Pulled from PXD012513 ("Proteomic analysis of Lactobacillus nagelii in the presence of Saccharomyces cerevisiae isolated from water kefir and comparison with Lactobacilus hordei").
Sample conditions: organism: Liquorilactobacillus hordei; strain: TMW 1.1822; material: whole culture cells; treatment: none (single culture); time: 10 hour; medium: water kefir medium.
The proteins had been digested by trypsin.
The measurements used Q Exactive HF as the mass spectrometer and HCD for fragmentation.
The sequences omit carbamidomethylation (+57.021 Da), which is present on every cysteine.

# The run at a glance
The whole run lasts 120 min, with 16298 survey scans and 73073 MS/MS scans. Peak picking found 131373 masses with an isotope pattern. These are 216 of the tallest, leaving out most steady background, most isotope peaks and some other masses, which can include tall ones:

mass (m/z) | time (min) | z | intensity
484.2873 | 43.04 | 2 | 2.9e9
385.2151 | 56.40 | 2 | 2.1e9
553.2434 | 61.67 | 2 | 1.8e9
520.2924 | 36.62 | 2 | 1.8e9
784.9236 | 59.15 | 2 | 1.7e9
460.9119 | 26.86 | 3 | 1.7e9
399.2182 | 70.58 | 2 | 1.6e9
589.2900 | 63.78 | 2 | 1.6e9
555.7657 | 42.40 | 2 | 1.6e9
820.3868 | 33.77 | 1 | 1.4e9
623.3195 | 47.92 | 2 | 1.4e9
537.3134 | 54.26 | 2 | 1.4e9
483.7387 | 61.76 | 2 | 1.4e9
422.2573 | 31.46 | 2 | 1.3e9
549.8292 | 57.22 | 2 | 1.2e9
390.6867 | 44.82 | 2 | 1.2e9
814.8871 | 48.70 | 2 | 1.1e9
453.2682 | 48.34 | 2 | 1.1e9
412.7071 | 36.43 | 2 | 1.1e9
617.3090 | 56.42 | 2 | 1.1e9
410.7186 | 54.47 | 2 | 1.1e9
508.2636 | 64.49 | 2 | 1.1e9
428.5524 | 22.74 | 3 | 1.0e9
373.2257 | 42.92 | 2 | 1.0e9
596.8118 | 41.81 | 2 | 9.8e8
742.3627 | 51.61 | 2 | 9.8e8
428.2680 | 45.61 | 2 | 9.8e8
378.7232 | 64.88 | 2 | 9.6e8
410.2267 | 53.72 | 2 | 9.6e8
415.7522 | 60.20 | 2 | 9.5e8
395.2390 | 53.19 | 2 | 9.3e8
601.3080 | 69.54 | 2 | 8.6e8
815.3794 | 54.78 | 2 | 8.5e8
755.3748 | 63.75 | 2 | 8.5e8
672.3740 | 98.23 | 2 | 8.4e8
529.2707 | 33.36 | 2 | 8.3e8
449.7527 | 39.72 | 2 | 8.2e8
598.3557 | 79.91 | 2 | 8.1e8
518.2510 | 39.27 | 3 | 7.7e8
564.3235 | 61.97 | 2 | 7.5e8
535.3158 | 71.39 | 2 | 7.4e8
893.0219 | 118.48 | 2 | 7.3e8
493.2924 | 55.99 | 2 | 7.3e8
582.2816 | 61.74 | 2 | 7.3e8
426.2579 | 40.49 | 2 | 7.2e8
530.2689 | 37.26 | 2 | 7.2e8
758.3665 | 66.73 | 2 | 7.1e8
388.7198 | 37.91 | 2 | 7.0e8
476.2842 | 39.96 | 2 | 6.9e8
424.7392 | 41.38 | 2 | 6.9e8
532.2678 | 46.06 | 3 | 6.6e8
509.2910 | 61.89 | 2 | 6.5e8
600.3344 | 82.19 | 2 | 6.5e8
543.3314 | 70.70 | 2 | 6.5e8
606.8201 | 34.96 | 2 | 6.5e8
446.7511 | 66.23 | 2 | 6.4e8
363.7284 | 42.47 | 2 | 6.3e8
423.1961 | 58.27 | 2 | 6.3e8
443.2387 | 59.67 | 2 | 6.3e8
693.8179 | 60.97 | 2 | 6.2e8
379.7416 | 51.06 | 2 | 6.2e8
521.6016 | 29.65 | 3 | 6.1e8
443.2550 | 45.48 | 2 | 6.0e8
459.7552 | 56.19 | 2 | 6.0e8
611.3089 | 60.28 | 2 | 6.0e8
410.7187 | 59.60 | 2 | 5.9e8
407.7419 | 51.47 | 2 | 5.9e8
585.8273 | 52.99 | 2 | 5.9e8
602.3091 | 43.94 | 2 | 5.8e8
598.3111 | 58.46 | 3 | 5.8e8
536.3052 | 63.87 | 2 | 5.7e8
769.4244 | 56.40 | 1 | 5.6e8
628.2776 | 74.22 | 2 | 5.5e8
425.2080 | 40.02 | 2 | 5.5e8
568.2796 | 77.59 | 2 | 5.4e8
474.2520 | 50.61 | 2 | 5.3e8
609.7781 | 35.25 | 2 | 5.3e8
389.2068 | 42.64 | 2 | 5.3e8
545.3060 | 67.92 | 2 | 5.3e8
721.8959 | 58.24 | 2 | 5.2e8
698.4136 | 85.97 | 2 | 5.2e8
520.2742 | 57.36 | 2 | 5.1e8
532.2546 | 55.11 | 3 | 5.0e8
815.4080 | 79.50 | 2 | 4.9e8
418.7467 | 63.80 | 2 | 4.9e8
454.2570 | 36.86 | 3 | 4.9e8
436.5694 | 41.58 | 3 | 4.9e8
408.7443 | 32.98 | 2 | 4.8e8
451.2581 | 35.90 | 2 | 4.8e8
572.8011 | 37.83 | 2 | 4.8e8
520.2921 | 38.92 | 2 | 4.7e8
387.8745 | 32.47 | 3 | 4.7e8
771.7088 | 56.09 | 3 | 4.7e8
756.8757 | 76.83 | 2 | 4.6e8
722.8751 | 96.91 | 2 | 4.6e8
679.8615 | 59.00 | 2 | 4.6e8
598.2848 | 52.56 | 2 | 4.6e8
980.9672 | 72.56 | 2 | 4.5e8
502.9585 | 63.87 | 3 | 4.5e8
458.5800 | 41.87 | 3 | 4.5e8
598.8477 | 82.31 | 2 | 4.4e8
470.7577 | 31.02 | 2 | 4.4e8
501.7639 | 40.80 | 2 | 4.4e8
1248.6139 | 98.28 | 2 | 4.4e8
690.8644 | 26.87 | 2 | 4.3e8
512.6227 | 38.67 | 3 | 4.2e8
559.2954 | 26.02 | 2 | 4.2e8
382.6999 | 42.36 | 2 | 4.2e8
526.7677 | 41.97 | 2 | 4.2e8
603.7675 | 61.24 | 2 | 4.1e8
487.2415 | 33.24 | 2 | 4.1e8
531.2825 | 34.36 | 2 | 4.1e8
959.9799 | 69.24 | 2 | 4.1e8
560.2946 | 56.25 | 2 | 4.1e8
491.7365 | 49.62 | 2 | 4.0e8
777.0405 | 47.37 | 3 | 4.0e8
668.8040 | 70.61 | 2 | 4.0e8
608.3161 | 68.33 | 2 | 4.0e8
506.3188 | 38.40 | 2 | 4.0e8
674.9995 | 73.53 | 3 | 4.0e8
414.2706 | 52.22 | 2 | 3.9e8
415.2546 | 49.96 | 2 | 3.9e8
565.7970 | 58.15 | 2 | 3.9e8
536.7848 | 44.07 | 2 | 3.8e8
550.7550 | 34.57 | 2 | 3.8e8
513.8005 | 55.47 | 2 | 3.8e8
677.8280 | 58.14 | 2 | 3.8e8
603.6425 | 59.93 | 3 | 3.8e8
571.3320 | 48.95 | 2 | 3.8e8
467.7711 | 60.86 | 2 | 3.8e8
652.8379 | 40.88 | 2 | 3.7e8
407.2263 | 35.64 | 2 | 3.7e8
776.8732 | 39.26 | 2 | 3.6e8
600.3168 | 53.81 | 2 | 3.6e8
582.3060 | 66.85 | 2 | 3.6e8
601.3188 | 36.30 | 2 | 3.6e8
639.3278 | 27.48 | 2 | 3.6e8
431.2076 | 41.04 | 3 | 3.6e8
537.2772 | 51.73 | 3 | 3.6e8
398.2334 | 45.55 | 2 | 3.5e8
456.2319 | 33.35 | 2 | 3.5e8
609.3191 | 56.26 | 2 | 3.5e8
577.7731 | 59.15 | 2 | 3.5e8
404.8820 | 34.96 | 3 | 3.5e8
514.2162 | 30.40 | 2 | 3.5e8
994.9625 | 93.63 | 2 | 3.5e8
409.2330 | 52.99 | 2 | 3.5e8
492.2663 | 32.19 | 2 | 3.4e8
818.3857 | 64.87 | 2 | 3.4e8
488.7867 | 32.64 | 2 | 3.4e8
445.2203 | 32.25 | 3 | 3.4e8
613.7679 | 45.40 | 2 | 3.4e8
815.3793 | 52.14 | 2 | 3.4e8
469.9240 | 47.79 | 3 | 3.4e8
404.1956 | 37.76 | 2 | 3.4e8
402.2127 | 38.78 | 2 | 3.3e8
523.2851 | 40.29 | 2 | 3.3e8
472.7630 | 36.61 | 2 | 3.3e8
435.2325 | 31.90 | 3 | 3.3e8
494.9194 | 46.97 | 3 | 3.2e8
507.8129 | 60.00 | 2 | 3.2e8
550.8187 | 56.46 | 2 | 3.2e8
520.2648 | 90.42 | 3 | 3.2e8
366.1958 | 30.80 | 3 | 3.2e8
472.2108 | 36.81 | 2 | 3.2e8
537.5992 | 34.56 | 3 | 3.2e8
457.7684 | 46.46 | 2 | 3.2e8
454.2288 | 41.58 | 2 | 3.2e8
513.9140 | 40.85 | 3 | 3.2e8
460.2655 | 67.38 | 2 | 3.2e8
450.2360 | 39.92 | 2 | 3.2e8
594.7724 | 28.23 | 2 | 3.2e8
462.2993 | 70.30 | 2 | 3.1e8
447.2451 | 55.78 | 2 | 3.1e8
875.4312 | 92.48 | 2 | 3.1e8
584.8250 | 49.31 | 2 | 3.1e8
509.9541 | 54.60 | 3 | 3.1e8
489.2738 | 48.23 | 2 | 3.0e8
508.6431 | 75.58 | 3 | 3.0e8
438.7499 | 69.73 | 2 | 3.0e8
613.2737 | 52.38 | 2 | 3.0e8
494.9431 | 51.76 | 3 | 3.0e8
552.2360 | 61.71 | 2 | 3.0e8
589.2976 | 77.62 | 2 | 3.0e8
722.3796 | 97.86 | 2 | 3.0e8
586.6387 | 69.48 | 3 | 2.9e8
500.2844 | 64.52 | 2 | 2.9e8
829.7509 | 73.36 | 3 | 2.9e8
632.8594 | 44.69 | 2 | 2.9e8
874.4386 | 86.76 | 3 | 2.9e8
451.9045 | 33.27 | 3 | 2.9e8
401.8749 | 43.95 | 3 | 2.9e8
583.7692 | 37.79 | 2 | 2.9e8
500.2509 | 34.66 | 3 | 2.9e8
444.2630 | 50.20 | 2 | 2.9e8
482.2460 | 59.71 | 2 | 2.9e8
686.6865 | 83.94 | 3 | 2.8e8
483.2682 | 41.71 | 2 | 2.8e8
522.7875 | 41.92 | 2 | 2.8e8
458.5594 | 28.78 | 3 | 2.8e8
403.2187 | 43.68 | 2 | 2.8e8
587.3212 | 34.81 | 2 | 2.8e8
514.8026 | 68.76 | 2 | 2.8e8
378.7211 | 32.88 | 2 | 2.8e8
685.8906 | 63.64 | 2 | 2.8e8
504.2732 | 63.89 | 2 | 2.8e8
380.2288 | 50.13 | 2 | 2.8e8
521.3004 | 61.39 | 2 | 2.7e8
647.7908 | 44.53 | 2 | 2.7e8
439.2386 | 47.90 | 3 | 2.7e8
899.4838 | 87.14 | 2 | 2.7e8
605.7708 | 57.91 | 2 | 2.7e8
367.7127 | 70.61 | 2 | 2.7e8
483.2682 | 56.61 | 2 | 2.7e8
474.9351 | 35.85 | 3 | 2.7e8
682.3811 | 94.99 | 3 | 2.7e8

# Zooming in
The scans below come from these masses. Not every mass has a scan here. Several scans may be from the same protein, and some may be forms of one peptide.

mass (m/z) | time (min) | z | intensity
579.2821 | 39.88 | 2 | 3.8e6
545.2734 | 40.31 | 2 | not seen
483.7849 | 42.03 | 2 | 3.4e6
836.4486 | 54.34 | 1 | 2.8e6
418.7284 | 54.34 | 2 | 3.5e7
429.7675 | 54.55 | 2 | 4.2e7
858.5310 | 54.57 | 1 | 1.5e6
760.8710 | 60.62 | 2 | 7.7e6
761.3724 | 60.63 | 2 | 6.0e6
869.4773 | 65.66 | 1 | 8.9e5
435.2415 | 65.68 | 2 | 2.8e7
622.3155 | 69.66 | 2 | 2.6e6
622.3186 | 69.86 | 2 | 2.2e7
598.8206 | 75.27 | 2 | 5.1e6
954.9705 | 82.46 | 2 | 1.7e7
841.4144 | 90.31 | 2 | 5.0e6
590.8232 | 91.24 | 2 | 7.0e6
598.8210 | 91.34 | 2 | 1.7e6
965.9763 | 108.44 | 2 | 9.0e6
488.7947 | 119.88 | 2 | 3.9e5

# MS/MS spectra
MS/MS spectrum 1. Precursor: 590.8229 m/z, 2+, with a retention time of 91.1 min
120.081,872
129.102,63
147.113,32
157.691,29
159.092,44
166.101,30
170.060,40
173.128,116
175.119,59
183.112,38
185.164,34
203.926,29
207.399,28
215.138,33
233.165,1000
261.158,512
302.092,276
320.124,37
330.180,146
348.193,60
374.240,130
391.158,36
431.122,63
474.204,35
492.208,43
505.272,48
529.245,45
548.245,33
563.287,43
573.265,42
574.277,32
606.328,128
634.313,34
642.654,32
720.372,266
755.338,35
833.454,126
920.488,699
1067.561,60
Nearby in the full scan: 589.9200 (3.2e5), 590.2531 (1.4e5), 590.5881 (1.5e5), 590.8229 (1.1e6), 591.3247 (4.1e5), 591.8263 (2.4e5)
Top candidate: LFSINTMLNK
Confidence: confident, 99%
Next best: nothing close
Ions assigned: a2 at 233.165; imm. F at 120.081; b8 at 920.488; b2 at 261.158; y6 at 720.372; b3-H2O at 330.180; y3 at 374.240; y5 at 606.328; y7 at 833.454; y1-H2O at 129.102; b3 at 348.193; y9 at 1067.561; y4 at 505.272; y1 at 147.113

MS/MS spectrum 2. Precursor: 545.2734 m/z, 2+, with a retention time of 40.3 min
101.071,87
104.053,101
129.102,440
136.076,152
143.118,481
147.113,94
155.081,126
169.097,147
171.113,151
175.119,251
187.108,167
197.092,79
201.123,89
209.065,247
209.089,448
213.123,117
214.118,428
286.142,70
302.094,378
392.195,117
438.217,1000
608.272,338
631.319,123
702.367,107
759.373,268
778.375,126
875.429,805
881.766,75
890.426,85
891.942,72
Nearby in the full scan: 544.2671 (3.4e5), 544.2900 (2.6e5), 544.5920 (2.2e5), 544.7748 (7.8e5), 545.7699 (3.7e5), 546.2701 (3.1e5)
Top candidate: none found

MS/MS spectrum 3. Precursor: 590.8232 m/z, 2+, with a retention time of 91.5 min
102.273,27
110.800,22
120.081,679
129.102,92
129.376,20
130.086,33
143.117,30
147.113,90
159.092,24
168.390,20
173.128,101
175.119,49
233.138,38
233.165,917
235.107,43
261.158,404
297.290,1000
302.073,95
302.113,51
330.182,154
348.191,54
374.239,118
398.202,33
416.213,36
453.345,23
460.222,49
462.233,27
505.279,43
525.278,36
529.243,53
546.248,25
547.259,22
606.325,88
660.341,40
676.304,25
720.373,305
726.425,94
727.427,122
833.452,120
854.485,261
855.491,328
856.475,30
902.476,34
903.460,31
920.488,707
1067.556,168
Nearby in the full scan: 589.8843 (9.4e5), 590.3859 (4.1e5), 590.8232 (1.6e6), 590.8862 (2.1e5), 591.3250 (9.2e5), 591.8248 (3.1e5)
The same precursor as scan 1 and at about the same time. The peaks in common include that scan's b8, y1, y3, y4, y5, y6, y7 and y9.
Top candidate: LFSINTMLNK
Confidence: confident, 99%
Next best: nothing close
Ions assigned: a2 at 233.165; b8 at 920.488; imm. F at 120.081; b2 at 261.158; y6 at 720.373; y9 at 1067.556; b3-H2O at 330.182; y7 at 833.452; y3 at 374.239; y1-H2O at 129.102; y1 at 147.113; y5 at 606.325; b3 at 348.191; internal-INTM at 460.222; y4 at 505.279; internal-FS at 235.107; internal-SINT at 416.213; y9-H2O++ at 525.278; b8-H2O at 902.476; y1-NH3 at 130.086; b8-NH3 at 903.460; internal-FSIN at 462.233

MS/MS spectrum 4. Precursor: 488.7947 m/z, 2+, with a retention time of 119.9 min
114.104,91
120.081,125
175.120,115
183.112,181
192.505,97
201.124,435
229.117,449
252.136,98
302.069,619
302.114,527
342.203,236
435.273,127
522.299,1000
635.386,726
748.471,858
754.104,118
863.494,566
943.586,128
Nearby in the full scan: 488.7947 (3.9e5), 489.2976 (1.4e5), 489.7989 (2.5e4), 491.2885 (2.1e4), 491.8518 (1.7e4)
Top candidate: IDLLSFLR
Confidence: confident, 99%
Next best: nothing close
Ions assigned: y4 at 522.299; y6 at 748.471; y5 at 635.386; y7 at 863.494; b2 at 229.117; a2 at 201.124; b3 at 342.203; y3 at 435.273; imm. F at 120.081; y1 at 175.120

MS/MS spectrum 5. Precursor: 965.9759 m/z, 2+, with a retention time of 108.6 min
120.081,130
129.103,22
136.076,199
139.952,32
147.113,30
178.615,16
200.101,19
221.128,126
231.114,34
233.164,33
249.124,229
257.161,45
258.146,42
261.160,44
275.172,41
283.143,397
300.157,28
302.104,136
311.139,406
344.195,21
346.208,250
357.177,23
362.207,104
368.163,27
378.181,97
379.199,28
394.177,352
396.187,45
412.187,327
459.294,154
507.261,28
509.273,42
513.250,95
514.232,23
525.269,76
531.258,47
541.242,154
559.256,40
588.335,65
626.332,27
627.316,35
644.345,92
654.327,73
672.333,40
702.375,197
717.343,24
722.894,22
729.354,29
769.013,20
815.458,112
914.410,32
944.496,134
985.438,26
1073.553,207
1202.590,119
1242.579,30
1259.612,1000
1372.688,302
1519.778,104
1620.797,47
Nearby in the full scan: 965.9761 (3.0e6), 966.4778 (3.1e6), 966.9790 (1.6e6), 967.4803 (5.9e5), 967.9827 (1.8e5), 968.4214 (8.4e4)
Top candidate: YFTFLGEEEINELAQK
Confidence: confident, 99%
Next best: nothing close
Ions assigned: y11 at 1259.612; b2 at 311.139; a2 at 283.143; b3-H2O at 394.177; b3 at 412.187; y12 at 1372.688; y3 at 346.208; internal-FT at 249.124; y9 at 1073.553; imm. Y at 136.076; y6 at 702.375; b4-H2O at 541.242; y4 at 459.294; y8 at 944.496; imm. F at 120.081; internal-FT-CO at 221.128; y10 at 1202.590; y7 at 815.458; y13 at 1519.778; internal-TFL at 362.207; a5 at 644.345; b5-H2O at 654.327; y5 at 588.335; y14 at 1620.797; a4 at 531.258; y2-H2O at 257.161; internal-FL at 261.160; internal-FTFL at 509.273; y2-NH3 at 258.146; y2 at 275.172; b4 at 559.256; b5 at 672.333; internal-FT-H2O at 231.114; internal-FL-CO at 233.164; y1 at 147.113; y11-NH3 at 1242.579; b6 at 729.354; internal-LGE at 300.157; internal-EIN at 357.177; y1-H2O at 129.103; internal-TFL-H2O at 344.195; internal-AQ at 200.101

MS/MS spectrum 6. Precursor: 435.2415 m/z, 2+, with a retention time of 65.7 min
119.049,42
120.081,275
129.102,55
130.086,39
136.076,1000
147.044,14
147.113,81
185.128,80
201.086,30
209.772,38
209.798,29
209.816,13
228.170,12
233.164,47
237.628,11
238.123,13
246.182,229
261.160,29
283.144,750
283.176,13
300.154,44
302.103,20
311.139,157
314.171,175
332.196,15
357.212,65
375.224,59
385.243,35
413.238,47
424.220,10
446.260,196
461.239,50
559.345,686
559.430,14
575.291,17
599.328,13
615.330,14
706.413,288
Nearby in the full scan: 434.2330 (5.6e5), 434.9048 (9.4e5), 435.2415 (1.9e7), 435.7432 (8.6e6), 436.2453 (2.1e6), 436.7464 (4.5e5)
Top candidate: YFLAEVK
Confidence: confident, 99%
Next best: nothing close
Ions assigned: imm. Y at 136.076; a2 at 283.144; y5 at 559.345; y6 at 706.413; imm. F at 120.081; y2 at 246.182; y4 at 446.260; internal-LAE at 314.171; b2 at 311.139; y1 at 147.113; internal-LA at 185.128; y3-H2O at 357.212; y3 at 375.224; y1-H2O at 129.102; internal-FLAE at 461.239; internal-FL-CO at 233.164; internal-LAEV at 413.238; internal-AEV at 300.154; y1-NH3 at 130.086; internal-AE at 201.086; internal-FL at 261.160; internal-FLA at 332.196; y2-H2O at 228.170; b3 at 424.220

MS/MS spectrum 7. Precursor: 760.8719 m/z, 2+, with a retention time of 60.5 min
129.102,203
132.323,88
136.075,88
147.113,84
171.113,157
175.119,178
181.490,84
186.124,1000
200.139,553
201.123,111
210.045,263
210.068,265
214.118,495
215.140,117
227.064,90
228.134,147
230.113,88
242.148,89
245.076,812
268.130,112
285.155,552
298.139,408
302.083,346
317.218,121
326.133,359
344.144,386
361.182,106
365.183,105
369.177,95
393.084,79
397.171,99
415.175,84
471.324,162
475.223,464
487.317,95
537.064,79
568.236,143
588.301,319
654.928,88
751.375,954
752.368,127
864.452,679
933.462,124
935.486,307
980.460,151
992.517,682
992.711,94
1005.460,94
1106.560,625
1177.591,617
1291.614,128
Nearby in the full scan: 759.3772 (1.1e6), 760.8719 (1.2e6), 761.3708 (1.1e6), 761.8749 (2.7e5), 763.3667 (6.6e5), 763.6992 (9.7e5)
Top candidate: EDVANGAIYINGER
Confidence: confident, 99%
Next best: nothing close
Ions assigned: y6 at 751.375; b2 at 245.076; y9 at 992.517; y7 at 864.452; y10 at 1106.560; y11 at 1177.591; internal-IN-CO at 200.139; internal-VAN at 285.155; y4 at 475.223; b3 at 344.144; b3-H2O at 326.133; y5 at 588.301; y8 at 935.486; y1 at 175.119; internal-VA at 171.113; internal-IN at 228.134; b6-H2O at 568.236; p-NH3++ at 752.368; y3 at 361.182; b4-H2O at 397.171; b2-H2O at 227.064; internal-GAI at 242.148; imm. Y at 136.075; b4 at 415.175

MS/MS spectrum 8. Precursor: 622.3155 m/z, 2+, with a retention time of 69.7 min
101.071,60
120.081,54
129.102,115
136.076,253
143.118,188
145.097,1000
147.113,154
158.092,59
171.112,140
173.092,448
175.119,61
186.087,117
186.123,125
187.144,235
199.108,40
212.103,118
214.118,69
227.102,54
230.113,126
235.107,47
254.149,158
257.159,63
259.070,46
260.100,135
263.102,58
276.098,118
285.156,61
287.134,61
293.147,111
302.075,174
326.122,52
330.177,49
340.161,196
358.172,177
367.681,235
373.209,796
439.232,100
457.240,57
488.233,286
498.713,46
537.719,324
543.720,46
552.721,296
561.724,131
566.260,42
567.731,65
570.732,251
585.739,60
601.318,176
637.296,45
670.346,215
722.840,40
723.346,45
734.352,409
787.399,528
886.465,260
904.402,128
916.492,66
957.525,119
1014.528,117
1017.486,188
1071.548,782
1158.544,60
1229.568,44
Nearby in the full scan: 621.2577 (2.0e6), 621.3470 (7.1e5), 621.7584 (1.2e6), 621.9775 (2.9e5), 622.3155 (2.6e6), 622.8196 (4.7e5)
Top candidate: TAGGAVWLDPEK
Confidence: fairly confident, 90%
Next best: nothing close
Ions assigned: a2 at 145.097; y3 at 373.209; y10 at 1071.548; y6 at 787.399; b2 at 173.092; y4 at 488.233; y7 at 886.465; b5-H2O at 340.161; internal-AV-CO at 143.118; b5 at 358.172; y5 at 601.318; y1 at 147.113; internal-AV at 171.112; b3 at 230.113; b3-H2O at 212.103; y9 at 1014.528; internal-AGG at 186.087; y1-H2O at 129.102; b6-H2O at 439.232; b4 at 287.134; internal-GGAV at 285.156; b6 at 457.240; internal-PE at 227.102; a5 at 330.177; internal-PE-CO at 199.108

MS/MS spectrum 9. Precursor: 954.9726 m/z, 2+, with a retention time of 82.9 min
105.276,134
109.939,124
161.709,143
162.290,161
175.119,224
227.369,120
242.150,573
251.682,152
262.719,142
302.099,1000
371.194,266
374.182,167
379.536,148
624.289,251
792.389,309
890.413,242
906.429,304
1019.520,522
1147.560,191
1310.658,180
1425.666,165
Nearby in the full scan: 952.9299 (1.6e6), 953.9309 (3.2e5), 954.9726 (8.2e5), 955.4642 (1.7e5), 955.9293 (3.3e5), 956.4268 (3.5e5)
Top candidate: IQELDYQINPAGSFEGK
Confidence: confident, 99%
Next best: nothing close
Ions assigned: b2 at 242.150; y10 at 1019.520; y8 at 792.389; y9 at 906.429; b3 at 371.194; y6 at 624.289; b7 at 890.413; y11 at 1147.560; y12 at 1310.658; y13 at 1425.666

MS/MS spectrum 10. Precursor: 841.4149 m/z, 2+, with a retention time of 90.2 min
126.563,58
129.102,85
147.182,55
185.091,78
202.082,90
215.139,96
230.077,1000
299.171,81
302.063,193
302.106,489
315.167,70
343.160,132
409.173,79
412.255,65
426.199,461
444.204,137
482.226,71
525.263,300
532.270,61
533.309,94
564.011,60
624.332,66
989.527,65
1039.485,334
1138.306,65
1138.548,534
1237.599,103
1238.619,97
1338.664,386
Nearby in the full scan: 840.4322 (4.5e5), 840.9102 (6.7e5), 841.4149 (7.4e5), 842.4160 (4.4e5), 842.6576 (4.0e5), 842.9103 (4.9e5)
Top candidate: DNITVVNNYDWLSK selected as M+1
Confidence: fairly confident, 90%
Next best: nothing close
Ions assigned: b2 at 230.077; y9 at 1138.548; b4-H2O at 426.199; y11 at 1338.664; y8 at 1039.485; b5-H2O at 525.263; b4 at 444.204; b3 at 343.160; y10 at 1237.599; internal-IT at 215.139; y4 at 533.309; a2 at 202.082; y1-H2O at 129.102; a3 at 315.167; b6-H2O at 624.332

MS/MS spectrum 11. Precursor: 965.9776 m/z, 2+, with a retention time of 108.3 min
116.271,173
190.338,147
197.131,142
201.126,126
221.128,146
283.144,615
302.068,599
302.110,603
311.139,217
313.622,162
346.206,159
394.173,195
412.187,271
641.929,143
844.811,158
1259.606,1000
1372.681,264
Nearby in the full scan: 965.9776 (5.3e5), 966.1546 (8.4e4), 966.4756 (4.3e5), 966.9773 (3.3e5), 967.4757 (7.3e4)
The same precursor as scan 5 and at about the same time. Shared peaks include that scan's b2, b3, y3, y11 and y12.
Top candidate: YFTFLGEEEINELAQK
Confidence: fairly confident, 90%
Next best: nothing close
Ions assigned: y11 at 1259.606; a2 at 283.144; b3 at 412.187; y12 at 1372.681; b2 at 311.139; b3-H2O at 394.173; y3 at 346.206

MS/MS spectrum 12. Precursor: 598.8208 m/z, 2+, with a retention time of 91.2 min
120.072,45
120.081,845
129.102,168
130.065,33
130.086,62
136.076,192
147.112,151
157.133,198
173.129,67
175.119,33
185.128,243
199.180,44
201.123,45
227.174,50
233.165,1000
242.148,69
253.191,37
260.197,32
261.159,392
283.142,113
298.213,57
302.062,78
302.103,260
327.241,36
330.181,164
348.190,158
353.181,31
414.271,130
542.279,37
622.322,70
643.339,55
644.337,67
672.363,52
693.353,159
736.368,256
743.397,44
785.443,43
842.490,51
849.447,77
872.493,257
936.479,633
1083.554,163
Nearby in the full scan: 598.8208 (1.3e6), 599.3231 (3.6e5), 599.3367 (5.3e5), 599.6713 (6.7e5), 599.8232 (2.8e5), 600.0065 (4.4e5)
Compared with scan 3, the neutral mass is about 16.00 Da heavier. Recurring here: that scan's b2, b3 and y1. Moved by the same mass: that scan's b8 to 936.479, y5 to 622.322, y6 to 736.368, y7 to 849.447, y9 to 1083.554.
Top candidate: LFSINTM[Oxidation]LNK
Confidence: confident, 99%
Next best: nothing close
Ions assigned: a2 at 233.165; imm. F at 120.081; b8 at 936.479; b2 at 261.159; y6 at 736.368; y1-H2O at 129.102; b3-H2O at 330.181; y9 at 1083.554; b3 at 348.190; y1 at 147.112; y7 at 849.447; y5 at 622.322; internal-SI-CO at 173.129; y1-NH3 at 130.086; y6-CH4SO at 672.363; internal-SI at 201.123; y9++ at 542.279

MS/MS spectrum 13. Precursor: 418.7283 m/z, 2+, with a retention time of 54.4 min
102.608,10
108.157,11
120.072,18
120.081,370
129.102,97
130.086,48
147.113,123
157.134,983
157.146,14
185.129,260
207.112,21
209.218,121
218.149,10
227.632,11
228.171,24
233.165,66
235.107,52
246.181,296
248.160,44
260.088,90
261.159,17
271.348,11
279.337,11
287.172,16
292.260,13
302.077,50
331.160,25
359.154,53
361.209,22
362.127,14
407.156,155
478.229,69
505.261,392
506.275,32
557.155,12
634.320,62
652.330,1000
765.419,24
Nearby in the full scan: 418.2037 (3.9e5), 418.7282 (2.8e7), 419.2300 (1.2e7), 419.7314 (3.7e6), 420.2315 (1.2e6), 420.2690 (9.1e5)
Top candidate: ALFSGDVK
Confidence: confident, 99%
Next best: nothing close
Ions assigned: y6 at 652.330; a2 at 157.134; y5 at 505.261; imm. F at 120.081; y2 at 246.181; b2 at 185.129; internal-FSGD at 407.156; y1 at 147.113; y1-H2O at 129.102; internal-SGD at 260.088; internal-LF-CO at 233.165; y6-H2O at 634.320; internal-SGDV at 359.154; internal-FS at 235.107; y1-NH3 at 130.086; y2-H2O at 228.171; y7 at 765.419; y3 at 361.209; internal-FS-CO at 207.112; internal-LF at 261.159

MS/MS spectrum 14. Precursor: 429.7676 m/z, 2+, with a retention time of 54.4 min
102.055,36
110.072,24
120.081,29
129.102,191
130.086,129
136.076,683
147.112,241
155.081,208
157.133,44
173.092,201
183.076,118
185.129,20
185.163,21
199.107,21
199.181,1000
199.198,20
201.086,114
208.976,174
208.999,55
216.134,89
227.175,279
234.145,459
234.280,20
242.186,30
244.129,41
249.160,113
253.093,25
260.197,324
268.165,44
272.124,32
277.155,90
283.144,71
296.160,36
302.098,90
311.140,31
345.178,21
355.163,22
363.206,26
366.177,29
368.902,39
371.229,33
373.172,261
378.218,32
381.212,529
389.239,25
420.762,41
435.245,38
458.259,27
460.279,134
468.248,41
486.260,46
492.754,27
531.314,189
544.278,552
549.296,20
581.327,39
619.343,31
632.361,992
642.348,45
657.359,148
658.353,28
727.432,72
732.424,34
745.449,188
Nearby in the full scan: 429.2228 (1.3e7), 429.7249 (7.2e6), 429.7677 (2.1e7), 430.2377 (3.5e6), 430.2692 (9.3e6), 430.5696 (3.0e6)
Top candidate: LLTAAEIK
Confidence: confident, 99%
Next best: nothing close
Ions assigned: a2 at 199.181; y6 at 632.361; y2 at 260.197; b2 at 227.175; internal-TAAE at 373.172; y1 at 147.112; internal-TA-H2O at 155.081; internal-TA at 173.092; y1-H2O at 129.102; y5 at 531.314; y7 at 745.449; y4 at 460.279; y1-NH3 at 130.086; internal-AE-H2O at 183.076; internal-AE at 201.086; y7-H2O at 727.432; internal-TAA at 244.129; p-H2O++ at 420.762; b6-H2O at 581.327; imm. E at 102.055; y3-H2O at 371.229; internal-AAE at 272.124; y2-H2O at 242.186; y3 at 389.239

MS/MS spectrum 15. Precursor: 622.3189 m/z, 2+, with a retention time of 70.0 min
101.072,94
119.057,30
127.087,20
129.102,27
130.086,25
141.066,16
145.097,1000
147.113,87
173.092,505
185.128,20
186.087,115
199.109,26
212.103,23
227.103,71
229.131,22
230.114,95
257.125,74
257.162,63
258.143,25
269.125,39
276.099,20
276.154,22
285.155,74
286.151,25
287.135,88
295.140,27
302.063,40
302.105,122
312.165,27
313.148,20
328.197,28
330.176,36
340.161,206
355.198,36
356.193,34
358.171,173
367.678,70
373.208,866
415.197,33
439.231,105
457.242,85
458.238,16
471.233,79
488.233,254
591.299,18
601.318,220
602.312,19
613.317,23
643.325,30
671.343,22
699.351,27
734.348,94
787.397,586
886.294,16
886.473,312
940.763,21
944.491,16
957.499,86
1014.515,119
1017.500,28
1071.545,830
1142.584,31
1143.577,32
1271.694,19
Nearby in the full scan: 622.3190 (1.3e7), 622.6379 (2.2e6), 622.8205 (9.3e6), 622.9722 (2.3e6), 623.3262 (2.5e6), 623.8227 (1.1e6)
The same precursor as scan 8 and at about the same time. Recurring here: that scan's y1, y3, y4, y5, y6, y7, y9 and y10.
Top candidate: TAGGAVWLDPEK
Confidence: confident, 99%
Next best: nothing close
Ions assigned: a2 at 145.097; y3 at 373.208; y10 at 1071.545; y6 at 787.397; b2 at 173.092; y7 at 886.473; y4 at 488.233; y5 at 601.318; b5-H2O at 340.161; b5 at 358.171; y9 at 1014.515; internal-AGG at 186.087; b6-H2O at 439.231; b3 at 230.114; b4 at 287.135; y1 at 147.113; y8 at 957.499; b6 at 457.242; internal-GGAV at 285.155; internal-AGGA at 257.125; internal-PE at 227.103; b4-H2O at 269.125; a5 at 330.176; y3-H2O at 355.198; internal-WLD at 415.197; y11 isotope at 1143.577; y11 at 1142.584; b7 at 643.325; y1-H2O at 129.102; internal-PE-CO at 199.109; y2-H2O at 258.143; y1-NH3 at 130.086; p-H2O++ at 613.317; b3-H2O at 212.103; y2 at 276.154

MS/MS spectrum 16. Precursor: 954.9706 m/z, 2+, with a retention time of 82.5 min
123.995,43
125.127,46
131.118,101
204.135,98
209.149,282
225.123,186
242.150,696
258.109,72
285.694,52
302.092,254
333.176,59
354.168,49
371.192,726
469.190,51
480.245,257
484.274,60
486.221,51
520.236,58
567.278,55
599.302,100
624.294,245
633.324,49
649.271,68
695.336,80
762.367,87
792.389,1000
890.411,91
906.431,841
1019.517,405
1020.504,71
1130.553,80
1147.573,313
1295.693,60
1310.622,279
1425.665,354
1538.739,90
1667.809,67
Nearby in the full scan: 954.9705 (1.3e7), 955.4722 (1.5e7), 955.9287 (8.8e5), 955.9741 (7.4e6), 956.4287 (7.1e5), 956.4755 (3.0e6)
Same precursor as scan 9 and at about the same time. The peaks in common include that scan's b2, b3, y6, y8, y9, y10, y11 and y13.
Top candidate: IQELDYQINPAGSFEGK
Confidence: confident, 99%
Next best: nothing close
Ions assigned: y8 at 792.389; y9 at 906.431; b3 at 371.192; b2 at 242.150; y10 at 1019.517; y13 at 1425.665; y11 at 1147.573; y4 at 480.245; y6 at 624.294; b2-NH3 at 225.123; b5 at 599.302; y2 at 204.135; y14 at 1538.739; b6 at 762.367; y7 at 695.336; y11-NH3 at 1130.553; internal-QE at 258.109; b4 at 484.274; y3 at 333.176; internal-LDYQ at 520.236; y5 at 567.278; internal-QELD at 486.221; b3-NH3 at 354.168

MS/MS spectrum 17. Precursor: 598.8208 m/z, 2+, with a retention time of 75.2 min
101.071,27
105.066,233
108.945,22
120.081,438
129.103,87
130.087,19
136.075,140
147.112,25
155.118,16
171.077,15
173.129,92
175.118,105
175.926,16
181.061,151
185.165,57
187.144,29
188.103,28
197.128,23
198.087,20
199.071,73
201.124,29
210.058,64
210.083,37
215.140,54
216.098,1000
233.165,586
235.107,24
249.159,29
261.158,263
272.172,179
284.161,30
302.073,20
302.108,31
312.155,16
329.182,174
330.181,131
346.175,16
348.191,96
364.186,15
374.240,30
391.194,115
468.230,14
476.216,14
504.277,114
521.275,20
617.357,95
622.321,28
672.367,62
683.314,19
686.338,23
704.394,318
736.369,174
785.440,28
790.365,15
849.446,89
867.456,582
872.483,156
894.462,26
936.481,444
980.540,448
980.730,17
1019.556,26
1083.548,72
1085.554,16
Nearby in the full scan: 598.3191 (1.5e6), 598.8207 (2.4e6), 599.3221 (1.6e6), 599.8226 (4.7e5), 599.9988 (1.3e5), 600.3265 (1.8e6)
Same precursor as scan 12, but 16 min earlier. Shared peaks include scan 12's b2, b3, b8, y1, y5, y6, y7 and y9.
Top candidate: LFSINTM[Oxidation]LNK
Confidence: confident, 99%
Next best: nothing close
Ions assigned: a2 at 233.165; b8 at 936.481; imm. F at 120.081; b2 at 261.158; y6 at 736.369; internal-INT at 329.182; y8-CH4SO at 872.483; b3-H2O at 330.181; b3 at 348.191; y7 at 849.446; y1-H2O at 129.103; y9 at 1083.548; y6-CH4SO at 672.367; y3 at 374.240; y5 at 622.321; y9-CH4SO at 1019.556; y1 at 147.112; y4 at 521.275; y1-NH3 at 130.087; internal-INTM[Oxidation] at 476.216

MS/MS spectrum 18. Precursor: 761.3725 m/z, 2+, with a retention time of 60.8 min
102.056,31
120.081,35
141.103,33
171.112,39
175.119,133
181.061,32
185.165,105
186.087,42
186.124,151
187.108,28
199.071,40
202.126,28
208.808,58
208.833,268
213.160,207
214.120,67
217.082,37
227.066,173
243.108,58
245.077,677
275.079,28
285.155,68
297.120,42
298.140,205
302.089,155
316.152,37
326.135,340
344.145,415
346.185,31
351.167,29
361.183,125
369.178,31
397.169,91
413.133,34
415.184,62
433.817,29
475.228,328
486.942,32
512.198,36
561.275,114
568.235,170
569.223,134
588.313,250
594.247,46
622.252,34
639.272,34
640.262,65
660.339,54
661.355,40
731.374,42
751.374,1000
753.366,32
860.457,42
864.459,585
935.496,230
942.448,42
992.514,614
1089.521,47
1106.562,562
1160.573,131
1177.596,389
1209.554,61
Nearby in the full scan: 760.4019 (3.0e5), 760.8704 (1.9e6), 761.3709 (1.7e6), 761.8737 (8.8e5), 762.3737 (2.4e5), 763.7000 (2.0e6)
Top candidate: EDVANGAIYINGER selected as M+1
Confidence: confident, 99%
Next best: nothing close
Ions assigned: y6 at 751.374; b2 at 245.077; y9 at 992.514; y7 at 864.459; y10 at 1106.562; b3 at 344.145; y11 at 1177.596; b3-H2O at 326.135; y4 at 475.228; y5 at 588.313; y8 at 935.496; b2-H2O at 227.066; b6-H2O at 568.235; b6-NH3 at 569.223; y1 at 175.119; y3 at 361.183; b4-H2O at 397.169; internal-VAN at 285.155; b7-NH3 at 640.262; b4 at 415.184; internal-ANG at 243.108; internal-AN at 186.087; internal-VA at 171.112; a3 at 316.152; a2 at 217.082; b5-NH3 at 512.198; b7-H2O at 639.272; a1 at 102.056

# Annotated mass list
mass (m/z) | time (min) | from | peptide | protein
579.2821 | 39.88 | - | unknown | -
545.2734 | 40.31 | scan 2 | unknown | -
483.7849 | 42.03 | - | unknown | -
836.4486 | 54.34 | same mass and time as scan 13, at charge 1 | ALFSGDVK | tyrS
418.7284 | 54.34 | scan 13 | ALFSGDVK | tyrS
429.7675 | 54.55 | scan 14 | LLTAAEIK | tyrS
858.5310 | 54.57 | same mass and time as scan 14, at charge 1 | LLTAAEIK | tyrS
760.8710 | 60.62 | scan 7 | EDVANGAIYINGER | tyrS
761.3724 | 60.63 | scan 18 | EDVANGAIYINGER selected as M+1 | tyrS
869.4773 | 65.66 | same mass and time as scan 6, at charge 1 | YFLAEVK | tyrS
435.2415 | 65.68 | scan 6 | YFLAEVK | tyrS
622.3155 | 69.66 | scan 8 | TAGGAVWLDPEK | tyrS
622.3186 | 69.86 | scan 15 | TAGGAVWLDPEK | tyrS
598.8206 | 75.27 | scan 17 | LFSINTM[Oxidation]LNK | tyrS
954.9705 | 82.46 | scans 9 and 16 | IQELDYQINPAGSFEGK | tyrS
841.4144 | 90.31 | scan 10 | DNITVVNNYDWLSK selected as M+1 | tyrS
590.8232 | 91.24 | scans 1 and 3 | LFSINTMLNK | tyrS
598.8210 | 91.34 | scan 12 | LFSINTM[Oxidation]LNK | tyrS
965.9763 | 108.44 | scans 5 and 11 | YFTFLGEEEINELAQK | tyrS
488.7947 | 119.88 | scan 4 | IDLLSFLR | tyrS

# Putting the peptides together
- Scans 1, 3, 4, 5, 6, 7, 8, 9, 10, 11, 12, 13, 14, 15, 16, 17 and 18: 10 peptides of Tyrosine--tRNA ligase (tyrS, A0A3S6QMR2, Liquorilactobacillus hordei). These scans cover residues 112-133, 138-147, 231-242, 266-281, 318-333, 369-399 and 410-416 of its 416 residues.